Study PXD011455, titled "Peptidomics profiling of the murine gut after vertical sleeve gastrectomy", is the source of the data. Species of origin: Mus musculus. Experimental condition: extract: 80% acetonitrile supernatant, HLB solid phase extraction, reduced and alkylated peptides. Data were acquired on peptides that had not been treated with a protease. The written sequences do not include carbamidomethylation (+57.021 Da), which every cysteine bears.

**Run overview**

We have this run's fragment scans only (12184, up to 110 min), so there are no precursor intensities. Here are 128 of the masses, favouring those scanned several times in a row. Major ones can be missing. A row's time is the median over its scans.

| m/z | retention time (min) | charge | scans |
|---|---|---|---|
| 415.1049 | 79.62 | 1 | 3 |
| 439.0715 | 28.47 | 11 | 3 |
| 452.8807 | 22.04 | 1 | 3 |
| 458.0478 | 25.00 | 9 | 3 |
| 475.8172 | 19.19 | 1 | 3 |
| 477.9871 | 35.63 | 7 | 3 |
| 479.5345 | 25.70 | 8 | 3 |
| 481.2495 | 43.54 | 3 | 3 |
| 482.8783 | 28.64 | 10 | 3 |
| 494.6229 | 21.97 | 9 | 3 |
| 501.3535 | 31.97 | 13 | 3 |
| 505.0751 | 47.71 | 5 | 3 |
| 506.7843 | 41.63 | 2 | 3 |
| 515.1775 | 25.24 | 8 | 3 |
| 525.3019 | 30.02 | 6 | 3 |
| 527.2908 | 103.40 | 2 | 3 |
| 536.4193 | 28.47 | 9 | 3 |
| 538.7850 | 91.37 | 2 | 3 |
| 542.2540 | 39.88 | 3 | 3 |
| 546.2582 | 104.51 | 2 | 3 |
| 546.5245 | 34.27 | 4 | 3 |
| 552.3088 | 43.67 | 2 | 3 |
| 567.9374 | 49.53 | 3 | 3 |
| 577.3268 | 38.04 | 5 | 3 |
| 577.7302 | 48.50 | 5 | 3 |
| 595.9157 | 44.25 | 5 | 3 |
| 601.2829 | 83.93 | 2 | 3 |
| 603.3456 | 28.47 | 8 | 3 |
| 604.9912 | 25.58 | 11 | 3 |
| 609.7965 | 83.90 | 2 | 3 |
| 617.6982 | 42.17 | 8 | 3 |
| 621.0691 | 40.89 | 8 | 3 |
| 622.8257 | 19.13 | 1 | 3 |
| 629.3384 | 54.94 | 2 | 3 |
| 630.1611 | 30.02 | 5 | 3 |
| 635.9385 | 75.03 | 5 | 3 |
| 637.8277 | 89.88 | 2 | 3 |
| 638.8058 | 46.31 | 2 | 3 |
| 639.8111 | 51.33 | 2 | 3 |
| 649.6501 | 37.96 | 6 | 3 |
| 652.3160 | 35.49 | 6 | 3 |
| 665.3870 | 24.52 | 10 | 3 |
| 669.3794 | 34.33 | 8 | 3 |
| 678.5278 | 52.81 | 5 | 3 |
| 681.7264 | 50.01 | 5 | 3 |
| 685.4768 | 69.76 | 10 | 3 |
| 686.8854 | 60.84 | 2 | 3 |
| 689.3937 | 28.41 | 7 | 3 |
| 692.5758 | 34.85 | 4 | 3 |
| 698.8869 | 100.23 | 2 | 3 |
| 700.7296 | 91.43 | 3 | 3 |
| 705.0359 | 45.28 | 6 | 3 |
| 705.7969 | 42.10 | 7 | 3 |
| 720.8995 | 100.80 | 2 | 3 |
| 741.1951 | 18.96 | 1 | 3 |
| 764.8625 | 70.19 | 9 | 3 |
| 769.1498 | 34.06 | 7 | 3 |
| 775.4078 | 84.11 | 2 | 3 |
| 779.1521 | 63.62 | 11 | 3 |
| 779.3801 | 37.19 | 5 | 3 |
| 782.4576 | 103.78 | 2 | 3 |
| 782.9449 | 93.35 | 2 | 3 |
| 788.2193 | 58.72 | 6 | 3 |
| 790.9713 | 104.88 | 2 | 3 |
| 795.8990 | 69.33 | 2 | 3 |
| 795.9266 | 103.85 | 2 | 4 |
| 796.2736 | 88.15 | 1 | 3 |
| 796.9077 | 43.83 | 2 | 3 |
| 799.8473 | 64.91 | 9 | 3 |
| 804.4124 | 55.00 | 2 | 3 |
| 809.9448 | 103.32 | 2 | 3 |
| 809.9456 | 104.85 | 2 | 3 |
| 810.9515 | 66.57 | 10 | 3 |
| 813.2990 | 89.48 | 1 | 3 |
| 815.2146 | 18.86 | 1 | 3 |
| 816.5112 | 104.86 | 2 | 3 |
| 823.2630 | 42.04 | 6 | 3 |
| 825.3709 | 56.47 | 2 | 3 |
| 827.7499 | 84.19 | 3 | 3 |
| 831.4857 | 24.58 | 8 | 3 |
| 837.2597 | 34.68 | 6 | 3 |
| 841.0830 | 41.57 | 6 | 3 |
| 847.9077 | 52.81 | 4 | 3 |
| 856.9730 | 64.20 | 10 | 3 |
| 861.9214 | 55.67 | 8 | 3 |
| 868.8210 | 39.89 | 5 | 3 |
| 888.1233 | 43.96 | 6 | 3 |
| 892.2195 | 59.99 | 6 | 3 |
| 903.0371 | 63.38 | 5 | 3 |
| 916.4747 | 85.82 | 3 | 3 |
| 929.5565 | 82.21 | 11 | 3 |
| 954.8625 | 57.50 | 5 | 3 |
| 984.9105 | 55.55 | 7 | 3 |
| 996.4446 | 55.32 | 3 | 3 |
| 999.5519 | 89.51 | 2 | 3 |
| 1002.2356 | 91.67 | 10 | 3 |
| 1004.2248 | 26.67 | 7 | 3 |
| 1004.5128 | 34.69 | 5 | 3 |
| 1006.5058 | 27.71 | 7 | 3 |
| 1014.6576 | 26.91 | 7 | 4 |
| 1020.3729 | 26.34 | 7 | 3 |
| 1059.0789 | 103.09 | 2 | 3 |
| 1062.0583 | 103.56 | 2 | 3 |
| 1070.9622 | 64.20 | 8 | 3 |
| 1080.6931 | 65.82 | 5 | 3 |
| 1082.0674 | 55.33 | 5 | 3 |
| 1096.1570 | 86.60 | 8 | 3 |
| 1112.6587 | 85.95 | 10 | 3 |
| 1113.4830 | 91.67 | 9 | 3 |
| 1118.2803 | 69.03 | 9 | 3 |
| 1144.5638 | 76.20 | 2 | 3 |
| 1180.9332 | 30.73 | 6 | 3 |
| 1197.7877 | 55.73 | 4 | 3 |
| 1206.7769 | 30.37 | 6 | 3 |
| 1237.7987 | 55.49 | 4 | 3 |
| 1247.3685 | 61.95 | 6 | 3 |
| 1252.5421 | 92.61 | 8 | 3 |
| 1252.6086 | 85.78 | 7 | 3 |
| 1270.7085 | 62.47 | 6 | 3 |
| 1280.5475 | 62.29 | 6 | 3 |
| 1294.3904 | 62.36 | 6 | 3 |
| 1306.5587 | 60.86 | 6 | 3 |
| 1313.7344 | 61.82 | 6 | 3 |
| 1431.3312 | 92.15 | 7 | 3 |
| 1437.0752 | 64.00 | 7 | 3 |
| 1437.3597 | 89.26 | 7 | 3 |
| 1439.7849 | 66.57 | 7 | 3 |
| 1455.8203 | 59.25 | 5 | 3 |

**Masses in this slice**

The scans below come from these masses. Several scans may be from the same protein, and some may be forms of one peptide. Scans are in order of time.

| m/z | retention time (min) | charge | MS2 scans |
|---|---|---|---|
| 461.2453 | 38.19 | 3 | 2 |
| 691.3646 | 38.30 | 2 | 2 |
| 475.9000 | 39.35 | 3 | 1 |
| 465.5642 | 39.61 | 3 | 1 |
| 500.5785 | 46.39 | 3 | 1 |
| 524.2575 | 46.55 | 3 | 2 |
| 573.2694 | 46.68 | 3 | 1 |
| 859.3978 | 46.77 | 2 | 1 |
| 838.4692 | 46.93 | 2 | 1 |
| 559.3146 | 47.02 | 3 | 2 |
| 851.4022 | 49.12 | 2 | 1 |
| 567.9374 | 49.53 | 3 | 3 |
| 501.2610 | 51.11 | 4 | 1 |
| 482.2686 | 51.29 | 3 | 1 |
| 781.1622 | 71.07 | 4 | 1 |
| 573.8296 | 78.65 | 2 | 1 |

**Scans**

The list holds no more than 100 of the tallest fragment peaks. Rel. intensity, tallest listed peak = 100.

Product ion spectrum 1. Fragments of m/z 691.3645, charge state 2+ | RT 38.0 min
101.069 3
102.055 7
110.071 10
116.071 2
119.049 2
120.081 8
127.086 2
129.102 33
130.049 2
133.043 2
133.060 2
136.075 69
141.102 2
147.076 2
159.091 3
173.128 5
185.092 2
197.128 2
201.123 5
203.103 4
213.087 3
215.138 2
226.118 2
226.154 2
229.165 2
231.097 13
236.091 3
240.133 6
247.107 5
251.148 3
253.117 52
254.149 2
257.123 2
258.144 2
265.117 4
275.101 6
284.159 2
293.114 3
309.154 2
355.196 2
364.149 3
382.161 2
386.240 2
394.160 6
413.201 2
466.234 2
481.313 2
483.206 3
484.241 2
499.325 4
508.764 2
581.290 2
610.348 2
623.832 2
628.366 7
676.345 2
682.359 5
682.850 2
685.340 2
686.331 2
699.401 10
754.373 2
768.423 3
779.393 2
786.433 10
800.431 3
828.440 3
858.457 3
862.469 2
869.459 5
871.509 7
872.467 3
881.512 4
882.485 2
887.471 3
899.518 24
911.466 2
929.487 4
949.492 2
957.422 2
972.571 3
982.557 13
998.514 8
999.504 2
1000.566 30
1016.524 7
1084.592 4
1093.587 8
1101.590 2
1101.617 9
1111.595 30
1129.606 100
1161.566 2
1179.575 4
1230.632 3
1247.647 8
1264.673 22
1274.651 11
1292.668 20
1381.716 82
Peak annotations: 253.117 (y2), 382.161 (y3), 483.206 (y4), 258.144 (b2), 386.240 (b3), 499.325 (b4), 628.366 (b5), 699.401 (b6), 786.433 (b7), 899.518 (b8), 1000.566 (b9), 1129.606 (b10), 1292.668 (b11), 364.149 (y3-H2O), 240.133 (b2-H2O), 481.313 (b4-H2O), 610.348 (b5-H2O), 768.423 (b7-H2O), 881.512 (b8-H2O), 882.485 (b8-NH3), 982.557 (b9-H2O), 1111.595 (b10-H2O), 1274.651 (b11-H2O), 972.571 (a9), 1101.617 (a10), 1264.673 (a11), 682.359 (precursor-H2O(2+)), 682.850 (precursor-NH3(2+)), 1381.716 (precursor), 173.128 (int(SI-CO)), 197.128 (int(IT-H2O)), 201.123 (int(SI)), 203.103 (int(TE-CO)), 213.087 (int(TE-H2O)), 215.138 (int(IT)), 231.097 (int(TE)), 265.117 (int(EY-CO)), 275.101 (int(EY-H2O)), 293.114 (int(EY)), 394.160 (int(TEY)), 102.055 (imm. E), 136.075 (imm. Y)
Sequences that fit:
#1 KEKLEASITEYA	very strong
Protein: Thioredoxin (Txn, P10639)

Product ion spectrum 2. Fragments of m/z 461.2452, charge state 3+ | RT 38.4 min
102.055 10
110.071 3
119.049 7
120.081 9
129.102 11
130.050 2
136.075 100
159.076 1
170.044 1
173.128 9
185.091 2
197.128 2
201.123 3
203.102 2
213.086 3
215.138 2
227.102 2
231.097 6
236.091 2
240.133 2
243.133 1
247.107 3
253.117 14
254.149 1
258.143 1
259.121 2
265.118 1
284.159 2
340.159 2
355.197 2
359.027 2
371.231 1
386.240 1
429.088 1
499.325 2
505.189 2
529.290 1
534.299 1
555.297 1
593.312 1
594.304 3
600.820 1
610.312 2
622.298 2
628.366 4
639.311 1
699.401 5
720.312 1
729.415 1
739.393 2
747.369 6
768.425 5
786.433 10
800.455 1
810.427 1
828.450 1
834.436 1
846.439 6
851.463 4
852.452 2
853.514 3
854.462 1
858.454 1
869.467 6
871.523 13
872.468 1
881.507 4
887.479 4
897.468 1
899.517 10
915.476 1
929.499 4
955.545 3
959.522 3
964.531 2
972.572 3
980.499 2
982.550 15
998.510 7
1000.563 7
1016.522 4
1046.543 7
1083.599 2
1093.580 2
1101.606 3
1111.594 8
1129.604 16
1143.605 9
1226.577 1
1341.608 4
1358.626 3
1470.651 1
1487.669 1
The same neutral mass as scan 1, at another charge and at about the same time. Recurring here: scan 1's b4, b5, b6, b7, b8, b9, b10 and y2.
Peak annotations: 253.117 (y2), 258.143 (b2), 386.240 (b3), 499.325 (b4), 628.366 (b5), 699.401 (b6), 786.433 (b7), 899.517 (b8), 1000.563 (b9), 1129.604 (b10), 240.133 (b2-H2O), 768.425 (b7-H2O), 881.507 (b8-H2O), 982.550 (b9-H2O), 1111.594 (b10-H2O), 871.523 (a8), 972.572 (a9), 1101.606 (a10), 159.076 (int(AS)), 173.128 (int(SI-CO)), 197.128 (int(IT-H2O)), 201.123 (int(SI)), 203.102 (int(TE-CO)), 213.086 (int(TE-H2O)), 215.138 (int(IT)), 231.097 (int(TE)), 243.133 (int(LE)), 371.231 (int(EKL)), 102.055 (imm. E), 136.075 (imm. Y)
Sequences that fit:
#1 KEKLEASITEYA	very strong
Protein: Thioredoxin (Txn, P10639)

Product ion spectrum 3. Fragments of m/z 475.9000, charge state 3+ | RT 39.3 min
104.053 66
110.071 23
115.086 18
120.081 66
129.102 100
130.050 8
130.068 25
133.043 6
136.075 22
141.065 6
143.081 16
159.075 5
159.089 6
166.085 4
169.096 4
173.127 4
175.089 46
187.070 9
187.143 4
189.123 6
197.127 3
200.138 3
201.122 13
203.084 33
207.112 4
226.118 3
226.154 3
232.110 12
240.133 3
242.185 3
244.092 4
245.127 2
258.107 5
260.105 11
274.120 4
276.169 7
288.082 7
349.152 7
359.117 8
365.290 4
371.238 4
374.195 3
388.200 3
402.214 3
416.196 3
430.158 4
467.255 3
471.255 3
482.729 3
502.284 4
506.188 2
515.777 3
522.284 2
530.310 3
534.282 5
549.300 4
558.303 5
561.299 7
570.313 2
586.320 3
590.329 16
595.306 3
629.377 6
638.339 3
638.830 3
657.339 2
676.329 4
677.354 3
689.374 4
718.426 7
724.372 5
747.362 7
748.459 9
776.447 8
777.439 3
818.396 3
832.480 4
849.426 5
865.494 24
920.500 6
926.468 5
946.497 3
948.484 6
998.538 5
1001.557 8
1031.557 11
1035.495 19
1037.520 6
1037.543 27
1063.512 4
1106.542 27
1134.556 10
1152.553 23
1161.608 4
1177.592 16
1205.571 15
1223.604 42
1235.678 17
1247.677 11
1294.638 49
Peak annotations: 189.123 (y2), 349.152 (y3), 590.329 (y5), 718.426 (y6), 865.494 (y7), 1037.543 (y9), 1223.604 (y11), 1294.638 (y12), 203.084 (b2), 274.120 (b3), 1134.556 (y10-H2O), 175.089 (a2), 244.092 (int(ADG)), 258.107 (int(AAD)), 288.082 (int(DGD)), 359.117 (int(ADGD)), 388.200 (int(KCV)), 402.214 (int(IKC)), 530.310 (int(KIKC)), 104.053 (imm. M), 120.081 (imm. F), 133.043 (imm. C(cam))
Sequences that fit:
#1 MAADGDFKIKCVA	very strong
Protein: Galectin-1 (Lgals1, P16045)

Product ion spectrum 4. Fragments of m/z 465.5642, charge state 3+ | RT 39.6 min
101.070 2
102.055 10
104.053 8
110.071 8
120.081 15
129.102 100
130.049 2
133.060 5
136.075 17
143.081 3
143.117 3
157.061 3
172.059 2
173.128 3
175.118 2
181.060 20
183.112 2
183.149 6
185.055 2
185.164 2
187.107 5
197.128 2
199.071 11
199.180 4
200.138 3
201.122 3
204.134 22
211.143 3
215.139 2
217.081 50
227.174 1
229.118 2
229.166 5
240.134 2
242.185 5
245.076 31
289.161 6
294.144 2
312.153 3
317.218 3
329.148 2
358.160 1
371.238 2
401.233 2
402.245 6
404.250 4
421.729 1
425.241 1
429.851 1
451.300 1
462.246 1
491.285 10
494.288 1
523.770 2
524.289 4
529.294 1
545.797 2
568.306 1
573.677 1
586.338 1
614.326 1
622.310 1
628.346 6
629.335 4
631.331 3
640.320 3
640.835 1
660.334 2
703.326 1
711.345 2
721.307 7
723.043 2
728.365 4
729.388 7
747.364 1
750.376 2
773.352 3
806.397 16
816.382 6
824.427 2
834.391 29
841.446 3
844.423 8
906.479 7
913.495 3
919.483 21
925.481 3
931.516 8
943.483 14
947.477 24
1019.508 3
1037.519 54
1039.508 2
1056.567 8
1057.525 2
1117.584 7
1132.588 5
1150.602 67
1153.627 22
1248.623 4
Peak annotations: 204.134 (y2), 317.218 (y3), 404.250 (y4), 491.285 (y5), 750.376 (y8), 906.479 (y9), 1037.519 (y10), 1150.602 (y11), 640.320 (y12(2+)), 245.076 (b2), 358.160 (b3), 773.352 (b7), 660.334 (b12(2+)), 187.107 (y2-NH3), 1019.508 (y10-H2O), 1132.588 (y11-H2O), 631.331 (y12-H2O(2+)), 217.081 (a2), 401.233 (int(IMR)), 102.055 (imm. E), 104.053 (imm. M)
Sequences that fit:
#1 DEIMRAGMSSLKG	very strong
Protein: T-complex protein 1 subunit zeta (Cct6a, P80317)

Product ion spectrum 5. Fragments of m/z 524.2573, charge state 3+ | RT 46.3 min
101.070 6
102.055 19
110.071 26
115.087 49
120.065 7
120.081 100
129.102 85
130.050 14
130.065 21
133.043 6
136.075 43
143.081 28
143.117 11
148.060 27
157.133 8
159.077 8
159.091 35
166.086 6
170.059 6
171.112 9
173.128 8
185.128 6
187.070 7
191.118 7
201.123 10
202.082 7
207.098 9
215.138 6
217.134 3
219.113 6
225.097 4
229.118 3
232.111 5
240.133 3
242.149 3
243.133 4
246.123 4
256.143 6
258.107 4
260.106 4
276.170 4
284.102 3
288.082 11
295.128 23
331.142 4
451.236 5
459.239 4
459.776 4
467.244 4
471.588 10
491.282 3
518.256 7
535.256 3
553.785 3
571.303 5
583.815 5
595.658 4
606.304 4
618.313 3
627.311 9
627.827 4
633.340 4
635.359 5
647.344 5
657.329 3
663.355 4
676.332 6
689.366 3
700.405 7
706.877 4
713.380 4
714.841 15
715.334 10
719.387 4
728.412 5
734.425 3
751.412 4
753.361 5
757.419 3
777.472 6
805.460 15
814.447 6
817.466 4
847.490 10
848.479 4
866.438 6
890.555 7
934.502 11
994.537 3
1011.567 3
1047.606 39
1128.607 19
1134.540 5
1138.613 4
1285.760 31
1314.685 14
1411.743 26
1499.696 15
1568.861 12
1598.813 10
Peak annotations: 148.060 (y1), 295.128 (y2), 753.361 (y6), 866.438 (y7), 994.537 (y8), 571.303 (y9(2+)), 657.329 (y11(2+)), 714.841 (y12(2+)), 143.081 (b2), 258.107 (b3), 130.050 (y1-H2O), 115.087 (a2), 518.256 (precursor-H2O(3+)), 288.082 (int(DGD)), 331.142 (int(CVA)), 459.239 (int(KCVA)), 102.055 (imm. E), 120.081 (imm. F), 133.043 (imm. C(cam))
Sequences that fit:
#1 AADGDFKIKCVAFE	very strong
Protein: Galectin-1 (Lgals1, P16045)

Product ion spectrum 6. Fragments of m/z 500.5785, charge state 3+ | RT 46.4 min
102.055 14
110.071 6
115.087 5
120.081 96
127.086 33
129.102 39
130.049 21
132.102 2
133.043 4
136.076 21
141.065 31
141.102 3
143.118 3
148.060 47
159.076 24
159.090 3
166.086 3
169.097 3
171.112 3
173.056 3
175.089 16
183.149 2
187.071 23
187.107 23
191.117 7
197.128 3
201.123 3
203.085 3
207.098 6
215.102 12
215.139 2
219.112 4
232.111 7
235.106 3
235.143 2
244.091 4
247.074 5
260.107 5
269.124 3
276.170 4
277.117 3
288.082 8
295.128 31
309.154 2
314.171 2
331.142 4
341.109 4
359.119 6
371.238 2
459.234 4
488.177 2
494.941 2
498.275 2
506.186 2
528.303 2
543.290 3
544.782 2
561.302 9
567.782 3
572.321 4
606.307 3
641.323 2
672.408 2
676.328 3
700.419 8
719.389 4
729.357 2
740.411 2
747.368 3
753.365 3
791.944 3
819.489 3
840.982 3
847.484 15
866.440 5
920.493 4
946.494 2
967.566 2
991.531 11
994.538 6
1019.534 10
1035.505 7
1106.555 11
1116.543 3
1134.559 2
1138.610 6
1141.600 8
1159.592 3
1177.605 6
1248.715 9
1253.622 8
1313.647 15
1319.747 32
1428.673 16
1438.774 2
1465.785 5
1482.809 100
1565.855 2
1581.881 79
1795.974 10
Against scan 5, this peptide measures about 71.04 Da lighter. Recurring here: scan 5's y1, y2, y6, y7 and y8. Moved by the same mass: that scan's b3 to 187.071 (b2 here).
Peak annotations: 148.060 (y1), 295.128 (y2), 753.365 (y6), 866.440 (y7), 994.538 (y8), 1141.600 (y9), 1313.647 (y11), 1428.673 (y12), 187.071 (b2), 244.091 (b3), 359.119 (b4), 506.186 (b5), 747.368 (b7), 1134.559 (b10), 567.782 (b10(2+)), 130.049 (y1-H2O), 277.117 (y2-H2O), 341.109 (b4-H2O), 488.177 (b5-H2O), 729.357 (b7-H2O), 1116.543 (b10-H2O), 159.076 (a2), 1106.555 (a10), 288.082 (int(DGD)), 331.142 (int(CVA)), 459.234 (int(KCVA)), 102.055 (imm. E), 120.081 (imm. F), 133.043 (imm. C(cam))
Sequences that fit:
#1 ADGDFKIKCVAFE	very strong
Protein: Galectin-1 (Lgals1, P16045)

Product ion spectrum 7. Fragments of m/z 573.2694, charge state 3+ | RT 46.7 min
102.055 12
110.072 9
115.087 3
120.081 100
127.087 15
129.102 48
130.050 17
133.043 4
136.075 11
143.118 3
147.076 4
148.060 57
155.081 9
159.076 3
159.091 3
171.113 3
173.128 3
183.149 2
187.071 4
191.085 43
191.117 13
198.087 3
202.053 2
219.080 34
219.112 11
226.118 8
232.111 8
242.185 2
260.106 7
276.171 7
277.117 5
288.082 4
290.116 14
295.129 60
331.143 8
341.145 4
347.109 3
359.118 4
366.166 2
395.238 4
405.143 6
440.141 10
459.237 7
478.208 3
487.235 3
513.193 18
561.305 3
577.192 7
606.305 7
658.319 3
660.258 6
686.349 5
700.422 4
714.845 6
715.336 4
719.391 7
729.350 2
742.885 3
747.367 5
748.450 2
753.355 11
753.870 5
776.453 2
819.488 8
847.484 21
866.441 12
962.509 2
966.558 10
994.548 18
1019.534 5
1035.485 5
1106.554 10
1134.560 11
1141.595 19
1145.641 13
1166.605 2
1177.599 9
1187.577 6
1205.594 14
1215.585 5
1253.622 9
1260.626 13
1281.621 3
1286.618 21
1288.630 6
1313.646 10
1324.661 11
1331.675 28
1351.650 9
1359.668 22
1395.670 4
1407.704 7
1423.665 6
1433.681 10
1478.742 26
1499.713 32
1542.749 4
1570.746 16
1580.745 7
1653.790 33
Against scan 5, this peptide measures about 147.04 Da heavier. Recurring here: that scan's y1, y2, y6, y7, y8 and y12(2+). Moved by the same mass: scan 5's b2 to 290.116 (b3 here), b3 to 405.143 (b4 here).
Peak annotations: 148.060 (y1), 295.129 (y2), 366.166 (y3), 753.355 (y6), 866.441 (y7), 994.548 (y8), 1141.595 (y9), 1313.646 (y11), 714.845 (y12(2+)), 1499.713 (y13), 219.080 (b2), 290.116 (b3), 405.143 (b4), 577.192 (b6), 1423.665 (b13), 1570.746 (b14), 130.050 (y1-H2O), 277.117 (y2-H2O), 155.081 (b2-CH4SO), 226.118 (b3-CH4SO), 341.145 (b4-CH4SO), 513.193 (b6-CH4SO), 660.258 (b7-CH4SO), 1288.630 (b12-CH4SO), 1359.668 (b13-CH4SO), 191.085 (a2), 1395.670 (a13), 1542.749 (a14), 143.118 (int(VA-CO)), 159.076 (int(AD-CO)), 171.113 (int(VA)), 187.071 (int(AD)), 191.117 (int(AF-CO)), 219.112 (int(AF)), 232.111 (int(CV-CO)), 242.185 (int(KI)), 260.106 (int(CV)), 276.171 (int(FK)), 288.082 (int(DGD)), 331.143 (int(CVA)), 359.118 (int(ADGD)), 459.237 (int(KCVA)), 478.208 (int(CVAF)), 102.055 (imm. E), 120.081 (imm. F), 133.043 (imm. C(cam))
Sequences that fit:
#1 M(ox)AADGDFKIKCVAFE	very strong
Protein: Galectin-1 (Lgals1, P16045)

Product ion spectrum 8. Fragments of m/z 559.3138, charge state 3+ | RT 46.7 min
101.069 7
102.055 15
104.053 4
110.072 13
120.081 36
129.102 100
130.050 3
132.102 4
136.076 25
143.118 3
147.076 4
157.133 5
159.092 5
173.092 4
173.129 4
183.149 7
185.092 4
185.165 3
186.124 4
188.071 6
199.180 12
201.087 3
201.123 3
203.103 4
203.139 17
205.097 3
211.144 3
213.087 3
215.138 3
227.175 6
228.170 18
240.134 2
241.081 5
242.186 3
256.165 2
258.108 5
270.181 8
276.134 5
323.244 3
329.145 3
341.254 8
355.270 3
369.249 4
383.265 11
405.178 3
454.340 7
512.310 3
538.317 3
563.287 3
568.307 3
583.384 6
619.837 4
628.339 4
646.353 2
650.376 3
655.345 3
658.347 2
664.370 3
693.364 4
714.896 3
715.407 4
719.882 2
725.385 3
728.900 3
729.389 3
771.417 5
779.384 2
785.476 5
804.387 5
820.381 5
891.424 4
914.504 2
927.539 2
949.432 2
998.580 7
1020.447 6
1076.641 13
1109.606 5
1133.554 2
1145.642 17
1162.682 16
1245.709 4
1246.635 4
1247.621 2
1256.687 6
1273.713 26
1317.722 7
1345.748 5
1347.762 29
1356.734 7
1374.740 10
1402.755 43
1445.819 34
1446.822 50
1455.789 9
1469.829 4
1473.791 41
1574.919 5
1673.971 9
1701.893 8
Peak annotations: 203.139 (y2), 228.170 (b2), 341.254 (b3), 454.340 (b4), 583.384 (b5), 998.580 (b9), 1273.713 (b11), 1402.755 (b12), 1473.791 (b13), 256.165 (y3-H2O), 211.144 (b2-NH3), 323.244 (b3-H2O), 1256.687 (b11-NH3), 693.364 (b12-NH3(2+)), 1455.789 (b13-H2O), 329.145 (int(QEA)), 355.270 (int(KLI)), 405.178 (int(FQE)), 101.069 (imm. Q), 102.055 (imm. E), 120.081 (imm. F)
Sequences that fit:
#1 VKLIESKEAFQEALA	very strong
Protein: Thioredoxin (Txn, P10639)

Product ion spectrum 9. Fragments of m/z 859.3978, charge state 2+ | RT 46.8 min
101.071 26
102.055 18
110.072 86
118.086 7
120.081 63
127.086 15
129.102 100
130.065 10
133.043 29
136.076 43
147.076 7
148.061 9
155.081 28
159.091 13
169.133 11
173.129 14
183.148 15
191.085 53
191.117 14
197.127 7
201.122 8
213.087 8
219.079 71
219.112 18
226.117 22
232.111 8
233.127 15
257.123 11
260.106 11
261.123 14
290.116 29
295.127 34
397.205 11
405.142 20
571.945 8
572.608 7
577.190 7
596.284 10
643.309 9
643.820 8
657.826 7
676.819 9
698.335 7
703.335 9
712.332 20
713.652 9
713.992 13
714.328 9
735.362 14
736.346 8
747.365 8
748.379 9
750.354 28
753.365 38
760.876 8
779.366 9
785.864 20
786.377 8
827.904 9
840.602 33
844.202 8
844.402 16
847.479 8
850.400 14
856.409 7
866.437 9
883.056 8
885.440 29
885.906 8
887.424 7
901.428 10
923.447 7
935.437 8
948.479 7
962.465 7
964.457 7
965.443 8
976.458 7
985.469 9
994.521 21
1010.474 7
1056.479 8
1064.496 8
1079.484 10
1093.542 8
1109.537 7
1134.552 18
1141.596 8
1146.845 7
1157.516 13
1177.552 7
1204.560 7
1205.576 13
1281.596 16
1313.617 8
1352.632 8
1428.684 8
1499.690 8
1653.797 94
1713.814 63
Same neutral mass as scan 7, in a different charge state and at about the same time. Recurring here: scan 7's b4, b6, y1, y2, y6, y7, y9 and y13.
Peak annotations: 148.061 (y1), 295.127 (y2), 753.365 (y6), 866.437 (y7), 994.521 (y8), 1141.596 (y9), 1428.684 (y12), 1499.690 (y13), 750.354 (y13(2+)), 219.079 (b2), 290.116 (b3), 405.142 (b4), 577.190 (b6), 965.443 (b9), 1093.542 (b10), 1352.632 (b12), 676.819 (b12(2+)), 712.332 (b13(2+)), 785.864 (b14(2+)), 735.362 (y6-H2O), 736.346 (y6-NH3), 155.081 (b2-CH4SO), 226.117 (b3-CH4SO), 703.335 (b13-H2O(2+)), 191.085 (a2), 850.400 (precursor-H2O(2+)), 102.055 (imm. E), 120.081 (imm. F), 133.043 (imm. C(cam))
Sequences that fit:
#1 M(ox)AADGDFKIKCVAFE	very strong
Protein: Galectin-1 (Lgals1, P16045)

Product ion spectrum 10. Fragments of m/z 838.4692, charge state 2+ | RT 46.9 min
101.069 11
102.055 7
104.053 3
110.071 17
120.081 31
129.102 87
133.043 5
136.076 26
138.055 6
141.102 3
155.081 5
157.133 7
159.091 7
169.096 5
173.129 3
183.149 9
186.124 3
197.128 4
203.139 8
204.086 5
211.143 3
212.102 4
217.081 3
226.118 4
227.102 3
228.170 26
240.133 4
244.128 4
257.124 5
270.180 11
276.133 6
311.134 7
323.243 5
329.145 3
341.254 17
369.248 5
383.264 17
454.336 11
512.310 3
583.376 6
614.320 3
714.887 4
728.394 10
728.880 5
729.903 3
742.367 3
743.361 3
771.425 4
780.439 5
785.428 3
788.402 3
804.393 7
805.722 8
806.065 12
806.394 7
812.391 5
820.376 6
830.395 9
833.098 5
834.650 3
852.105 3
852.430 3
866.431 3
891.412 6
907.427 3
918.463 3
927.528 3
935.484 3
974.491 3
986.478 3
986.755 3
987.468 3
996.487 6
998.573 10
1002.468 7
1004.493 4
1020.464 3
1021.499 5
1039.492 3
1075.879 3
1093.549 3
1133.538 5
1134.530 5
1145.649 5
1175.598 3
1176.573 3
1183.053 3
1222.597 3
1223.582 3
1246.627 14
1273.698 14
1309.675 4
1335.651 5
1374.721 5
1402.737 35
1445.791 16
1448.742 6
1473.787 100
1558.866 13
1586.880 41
The same neutral mass as scan 8, in a different charge state and at about the same time. Recurring here: scan 8's b3, b4, b5, b9, b11, b12, b13 and y2.
Peak annotations: 203.139 (y2), 1093.549 (y10), 1222.597 (y11), 1335.651 (y12), 1448.742 (y13), 228.170 (b2), 341.254 (b3), 454.336 (b4), 583.376 (b5), 927.528 (b8), 998.573 (b9), 1145.649 (b10), 1273.698 (b11), 1402.737 (b12), 1473.787 (b13), 1586.880 (b14), 1558.866 (y14-H2O), 211.143 (b2-NH3), 323.243 (b3-H2O), 728.394 (b13-H2O(2+)), 728.880 (b13-NH3(2+)), 785.428 (b14-NH3(2+)), 1445.791 (a13), 217.081 (int(ES)), 276.133 (int(FQ)), 311.134 (int(QEA-H2O)), 329.145 (int(QEA)), 101.069 (imm. Q), 102.055 (imm. E), 120.081 (imm. F)
Sequences that fit:
#1 VKLIESKEAFQEALA	very strong
Protein: Thioredoxin (Txn, P10639)

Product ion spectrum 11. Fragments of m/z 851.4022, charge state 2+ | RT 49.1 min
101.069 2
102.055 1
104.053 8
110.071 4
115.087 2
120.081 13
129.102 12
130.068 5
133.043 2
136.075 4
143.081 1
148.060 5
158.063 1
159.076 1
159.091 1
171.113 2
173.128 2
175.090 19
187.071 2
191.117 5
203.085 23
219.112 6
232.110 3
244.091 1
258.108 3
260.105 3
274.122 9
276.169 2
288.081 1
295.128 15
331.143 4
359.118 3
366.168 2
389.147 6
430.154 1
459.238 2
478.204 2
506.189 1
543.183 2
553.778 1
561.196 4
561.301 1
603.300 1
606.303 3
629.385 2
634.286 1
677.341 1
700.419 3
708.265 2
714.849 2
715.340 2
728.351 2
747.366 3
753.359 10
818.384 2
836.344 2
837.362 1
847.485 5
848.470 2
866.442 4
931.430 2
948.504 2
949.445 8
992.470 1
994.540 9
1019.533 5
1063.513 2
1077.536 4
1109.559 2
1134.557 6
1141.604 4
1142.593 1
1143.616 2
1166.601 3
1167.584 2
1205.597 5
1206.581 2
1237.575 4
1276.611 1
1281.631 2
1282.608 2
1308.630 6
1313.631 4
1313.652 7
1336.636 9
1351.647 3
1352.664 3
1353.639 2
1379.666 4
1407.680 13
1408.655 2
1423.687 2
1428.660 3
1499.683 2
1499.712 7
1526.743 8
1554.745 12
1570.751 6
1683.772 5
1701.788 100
Compared with scan 9, the neutral mass is about 15.99 Da lighter. Recurring here: scan 9's y1, y2, y6, y7, y8, y9 and y13. Shifted by that mass: that scan's b2 to 203.085, b3 to 274.122, b4 to 389.147, b6 to 561.196, b9 to 949.445.
Peak annotations: 148.060 (y1), 295.128 (y2), 366.168 (y3), 753.359 (y6), 866.442 (y7), 994.540 (y8), 1141.604 (y9), 1313.652 (y11), 714.849 (y12(2+)), 1499.712 (y13), 1570.751 (y14), 203.085 (b2), 274.122 (b3), 389.147 (b4), 561.196 (b6), 708.265 (b7), 949.445 (b9), 1077.536 (b10), 1237.575 (b11), 1336.636 (b12), 1407.680 (b13), 1554.745 (b14), 543.183 (b6-H2O), 931.430 (b9-H2O), 175.090 (a2), 1526.743 (a14), 1701.788 (precursor), 115.087 (int(AA-CO)), 143.081 (int(AA)), 159.076 (int(AD-CO)), 171.113 (int(VA)), 187.071 (int(AD)), 191.117 (int(AF-CO)), 219.112 (int(AF)), 232.110 (int(CV-CO)), 244.091 (int(ADG)), 258.108 (int(AAD)), 260.105 (int(CV)), 276.169 (int(FK)), 288.081 (int(DGD)), 331.143 (int(CVA)), 359.118 (int(ADGD)), 459.238 (int(KCVA)), 102.055 (imm. E), 104.053 (imm. M), 120.081 (imm. F), 133.043 (imm. C(cam))
Sequences that fit:
#1 MAADGDFKIKCVAFE	very strong
Protein: Galectin-1 (Lgals1, P16045)

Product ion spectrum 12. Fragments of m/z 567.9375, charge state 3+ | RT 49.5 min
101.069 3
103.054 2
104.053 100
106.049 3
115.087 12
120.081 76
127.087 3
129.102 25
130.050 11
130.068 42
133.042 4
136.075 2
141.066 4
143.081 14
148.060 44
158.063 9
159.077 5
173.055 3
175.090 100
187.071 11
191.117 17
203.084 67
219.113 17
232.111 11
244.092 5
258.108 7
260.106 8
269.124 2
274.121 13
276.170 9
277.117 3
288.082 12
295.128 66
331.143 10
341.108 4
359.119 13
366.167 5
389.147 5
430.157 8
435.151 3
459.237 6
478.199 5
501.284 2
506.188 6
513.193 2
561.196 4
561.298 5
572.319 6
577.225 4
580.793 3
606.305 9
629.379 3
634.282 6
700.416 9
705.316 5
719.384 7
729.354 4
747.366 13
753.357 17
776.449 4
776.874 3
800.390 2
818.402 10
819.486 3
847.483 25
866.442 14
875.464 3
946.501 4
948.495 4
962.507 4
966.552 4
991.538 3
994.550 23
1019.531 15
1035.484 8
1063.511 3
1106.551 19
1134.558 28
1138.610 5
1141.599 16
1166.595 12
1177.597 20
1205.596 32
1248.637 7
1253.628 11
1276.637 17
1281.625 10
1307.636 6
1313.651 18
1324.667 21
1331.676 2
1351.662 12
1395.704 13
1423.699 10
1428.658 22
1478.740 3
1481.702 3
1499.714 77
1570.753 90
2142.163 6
Same neutral mass as scan 11, at another charge and at about the same time. The peaks in common include scan 11's y2, y3, y6, y7, y9, y11, y13 and y14.
Peak annotations: 148.060 (y1), 295.128 (y2), 366.167 (y3), 753.357 (y6), 866.442 (y7), 1141.599 (y9), 1313.651 (y11), 1499.714 (y13), 1570.753 (y14), 203.084 (b2), 274.121 (b3), 389.147 (b4), 561.196 (b6), 130.050 (y1-H2O), 277.117 (y2-H2O), 1481.702 (y13-H2O), 776.874 (y14-H2O(2+)), 175.090 (a2), 115.087 (int(AA-CO)), 143.081 (int(AA)), 159.077 (int(AD-CO)), 173.055 (int(DG)), 187.071 (int(AD)), 191.117 (int(AF-CO)), 219.113 (int(AF)), 232.111 (int(CV-CO)), 244.092 (int(ADG)), 258.108 (int(AAD)), 260.106 (int(CV)), 276.170 (int(FK)), 288.082 (int(DGD)), 331.143 (int(CVA)), 359.119 (int(ADGD)), 435.151 (int(DGDF)), 459.237 (int(KCVA)), 501.284 (int(IKCV)), 104.053 (imm. M), 120.081 (imm. F), 133.042 (imm. C(cam))
Sequences that fit:
#1 MAADGDFKIKCVAFE	very strong
Protein: Galectin-1 (Lgals1, P16045)

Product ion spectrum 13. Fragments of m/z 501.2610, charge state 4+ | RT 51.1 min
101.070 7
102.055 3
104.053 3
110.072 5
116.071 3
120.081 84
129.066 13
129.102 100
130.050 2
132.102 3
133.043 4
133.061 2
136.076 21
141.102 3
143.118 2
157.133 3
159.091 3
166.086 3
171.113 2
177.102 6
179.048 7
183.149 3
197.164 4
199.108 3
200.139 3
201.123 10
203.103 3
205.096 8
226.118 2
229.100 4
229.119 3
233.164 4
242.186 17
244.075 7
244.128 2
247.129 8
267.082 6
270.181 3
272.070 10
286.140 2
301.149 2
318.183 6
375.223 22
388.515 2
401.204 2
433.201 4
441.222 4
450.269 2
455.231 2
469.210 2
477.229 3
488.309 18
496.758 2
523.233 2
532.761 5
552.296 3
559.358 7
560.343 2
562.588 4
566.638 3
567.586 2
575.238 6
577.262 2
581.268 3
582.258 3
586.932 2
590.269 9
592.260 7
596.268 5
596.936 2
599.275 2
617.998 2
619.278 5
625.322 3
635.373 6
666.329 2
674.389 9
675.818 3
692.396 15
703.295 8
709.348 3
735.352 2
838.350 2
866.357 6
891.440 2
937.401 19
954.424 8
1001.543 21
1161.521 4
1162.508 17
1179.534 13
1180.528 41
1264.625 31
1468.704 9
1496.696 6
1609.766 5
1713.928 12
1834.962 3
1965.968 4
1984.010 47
Peak annotations: 247.129 (y2), 375.223 (y3), 488.309 (y4), 635.373 (y5), 692.396 (y6), 1713.928 (y14), 625.322 (y15(3+)), 592.260 (b4), 954.424 (b7), 599.275 (b9(2+)), 229.119 (y2-H2O), 674.389 (y6-H2O), 272.070 (b2-NH3), 575.238 (b4-NH3), 703.295 (b5-NH3), 866.357 (b6-NH3), 937.401 (b7-NH3), 532.761 (b8-H2O(2+)), 1179.534 (b9-H2O), 1180.528 (b9-NH3), 590.269 (b9-H2O(2+)), 675.818 (b11-NH3(2+)), 1496.696 (b12-H2O), 101.070 (a1), 496.758 (precursor-H2O(4+)), 143.118 (int(IG-CO)), 171.113 (int(IG)), 177.102 (int(GF-CO)), 200.139 (int(AK)), 205.096 (int(GF)), 242.186 (int(IK)), 244.128 (int(KD)), 286.140 (int(DIG)), 318.183 (int(IGF)), 120.081 (imm. F), 133.043 (imm. C(cam)), 136.076 (imm. Y)
Sequences that fit:
#1 QCFRQYAKDIGFIKLD	very strong
Protein: Small ribosomal subunit protein uS14 (Rps29, P62274)

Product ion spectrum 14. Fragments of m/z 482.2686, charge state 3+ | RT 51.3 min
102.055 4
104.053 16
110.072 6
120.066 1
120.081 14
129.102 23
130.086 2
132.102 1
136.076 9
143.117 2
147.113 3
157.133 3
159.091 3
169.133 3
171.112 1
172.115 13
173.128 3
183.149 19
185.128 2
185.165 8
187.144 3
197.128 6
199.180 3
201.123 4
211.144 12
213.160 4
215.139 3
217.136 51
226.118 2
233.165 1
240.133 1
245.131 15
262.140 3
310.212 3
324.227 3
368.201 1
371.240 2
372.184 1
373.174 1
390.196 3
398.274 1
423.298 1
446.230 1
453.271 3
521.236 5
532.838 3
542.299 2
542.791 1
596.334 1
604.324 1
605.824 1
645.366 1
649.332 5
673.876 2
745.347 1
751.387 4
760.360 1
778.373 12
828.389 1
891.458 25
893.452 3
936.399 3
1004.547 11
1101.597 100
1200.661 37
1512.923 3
Peak annotations: 147.113 (y1), 262.140 (y2), 390.196 (y3), 521.236 (y4), 649.332 (y5), 778.373 (y6), 891.458 (y7), 446.230 (y7(2+)), 1004.547 (y8), 1101.597 (y9), 1200.661 (y10), 245.131 (b2), 129.102 (y1-H2O), 130.086 (y1-NH3), 372.184 (y3-H2O), 373.174 (y3-NH3), 760.360 (y6-H2O), 542.299 (y9-H2O(2+)), 542.791 (y9-NH3(2+)), 217.136 (a2), 169.133 (int(VP-CO)), 183.149 (int(PI-CO)), 185.165 (int(IV-CO)), 197.128 (int(VP)), 211.144 (int(PI)), 213.160 (int(IV)), 310.212 (int(IVP)), 324.227 (int(PIL)), 423.298 (int(IVPI)), 453.271 (int(PILE)), 102.055 (imm. E), 104.053 (imm. M)
Sequences that fit:
#1 MIVPILEKMQDK	very strong
Protein: Scaffold protein ILK (Ilk, O55222)

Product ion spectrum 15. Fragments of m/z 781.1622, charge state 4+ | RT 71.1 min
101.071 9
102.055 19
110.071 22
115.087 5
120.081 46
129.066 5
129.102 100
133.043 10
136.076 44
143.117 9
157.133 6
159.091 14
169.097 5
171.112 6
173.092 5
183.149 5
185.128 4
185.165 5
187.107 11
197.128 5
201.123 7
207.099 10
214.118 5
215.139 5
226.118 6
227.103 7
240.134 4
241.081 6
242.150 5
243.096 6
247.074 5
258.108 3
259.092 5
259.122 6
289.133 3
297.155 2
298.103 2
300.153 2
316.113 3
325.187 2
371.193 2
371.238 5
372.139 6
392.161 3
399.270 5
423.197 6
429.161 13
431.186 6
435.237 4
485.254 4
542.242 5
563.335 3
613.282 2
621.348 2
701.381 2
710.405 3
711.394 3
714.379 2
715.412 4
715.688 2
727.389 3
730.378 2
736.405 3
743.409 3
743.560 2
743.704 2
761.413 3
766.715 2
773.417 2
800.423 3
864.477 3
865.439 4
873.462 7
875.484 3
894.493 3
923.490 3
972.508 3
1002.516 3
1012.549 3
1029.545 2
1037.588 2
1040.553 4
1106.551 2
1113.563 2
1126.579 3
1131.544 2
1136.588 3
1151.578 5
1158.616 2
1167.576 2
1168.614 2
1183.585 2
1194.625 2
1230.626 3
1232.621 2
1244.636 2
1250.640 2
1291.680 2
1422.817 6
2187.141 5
Peak annotations: none
Sequences that fit: no confident match

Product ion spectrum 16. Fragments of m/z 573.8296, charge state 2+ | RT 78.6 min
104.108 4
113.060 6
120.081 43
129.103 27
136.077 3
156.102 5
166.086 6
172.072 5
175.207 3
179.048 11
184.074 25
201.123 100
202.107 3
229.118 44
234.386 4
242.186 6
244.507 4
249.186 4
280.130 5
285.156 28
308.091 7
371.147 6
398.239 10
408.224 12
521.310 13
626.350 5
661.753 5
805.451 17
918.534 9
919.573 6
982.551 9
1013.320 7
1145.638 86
Peak annotations: 166.086 (y1), 280.130 (y2), 408.224 (y3), 521.310 (y4), 805.451 (y7), 918.534 (y8), 229.118 (b2), 626.350 (b6), 201.123 (a2), 172.072 (int(GN)), 242.186 (int(LK)), 285.156 (int(IGN)), 398.239 (int(IIGN)), 120.081 (imm. F)
Sequences that fit:
#1 DIIGNILKNF	very strong
Protein: Neutrophilic granule protein (Ngp, O08692)

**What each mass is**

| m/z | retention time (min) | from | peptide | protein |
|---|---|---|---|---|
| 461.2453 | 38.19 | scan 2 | KEKLEASITEYA | Txn |
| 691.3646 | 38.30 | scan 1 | KEKLEASITEYA | Txn |
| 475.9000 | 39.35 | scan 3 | MAADGDFKIKCVA | Lgals1 |
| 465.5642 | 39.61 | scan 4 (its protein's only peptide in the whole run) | DEIMRAGMSSLKG | Cct6a (rests on one peptide) |
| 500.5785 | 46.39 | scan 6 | ADGDFKIKCVAFE | Lgals1 |
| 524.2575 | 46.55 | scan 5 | AADGDFKIKCVAFE | Lgals1 |
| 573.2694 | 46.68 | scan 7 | M(ox)AADGDFKIKCVAFE | Lgals1 |
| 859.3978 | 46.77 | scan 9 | M(ox)AADGDFKIKCVAFE | Lgals1 |
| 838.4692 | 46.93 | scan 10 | VKLIESKEAFQEALA | Txn |
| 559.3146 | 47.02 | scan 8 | VKLIESKEAFQEALA | Txn |
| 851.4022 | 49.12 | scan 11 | MAADGDFKIKCVAFE | Lgals1 |
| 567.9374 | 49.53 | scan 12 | MAADGDFKIKCVAFE | Lgals1 |
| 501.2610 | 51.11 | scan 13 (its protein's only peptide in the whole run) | QCFRQYAKDIGFIKLD | Rps29 (rests on one peptide) |
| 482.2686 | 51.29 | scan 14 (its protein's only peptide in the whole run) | MIVPILEKMQDK | Ilk (rests on one peptide) |
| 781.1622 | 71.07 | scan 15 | unknown | - |
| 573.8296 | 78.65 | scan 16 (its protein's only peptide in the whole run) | DIIGNILKNF | Ngp (rests on one peptide) |

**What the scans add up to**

- Scans 1, 2, 8 and 10: 2 peptides of Thioredoxin (Txn, P10639). These scans cover residues 2-16 and 94-105 of its 105 residues.
- Scans 3, 5, 6, 7, 9, 11 and 12: 4 peptides of Galectin-1 (Lgals1, P16045). These scans cover residues 121-135 of its 135 residues.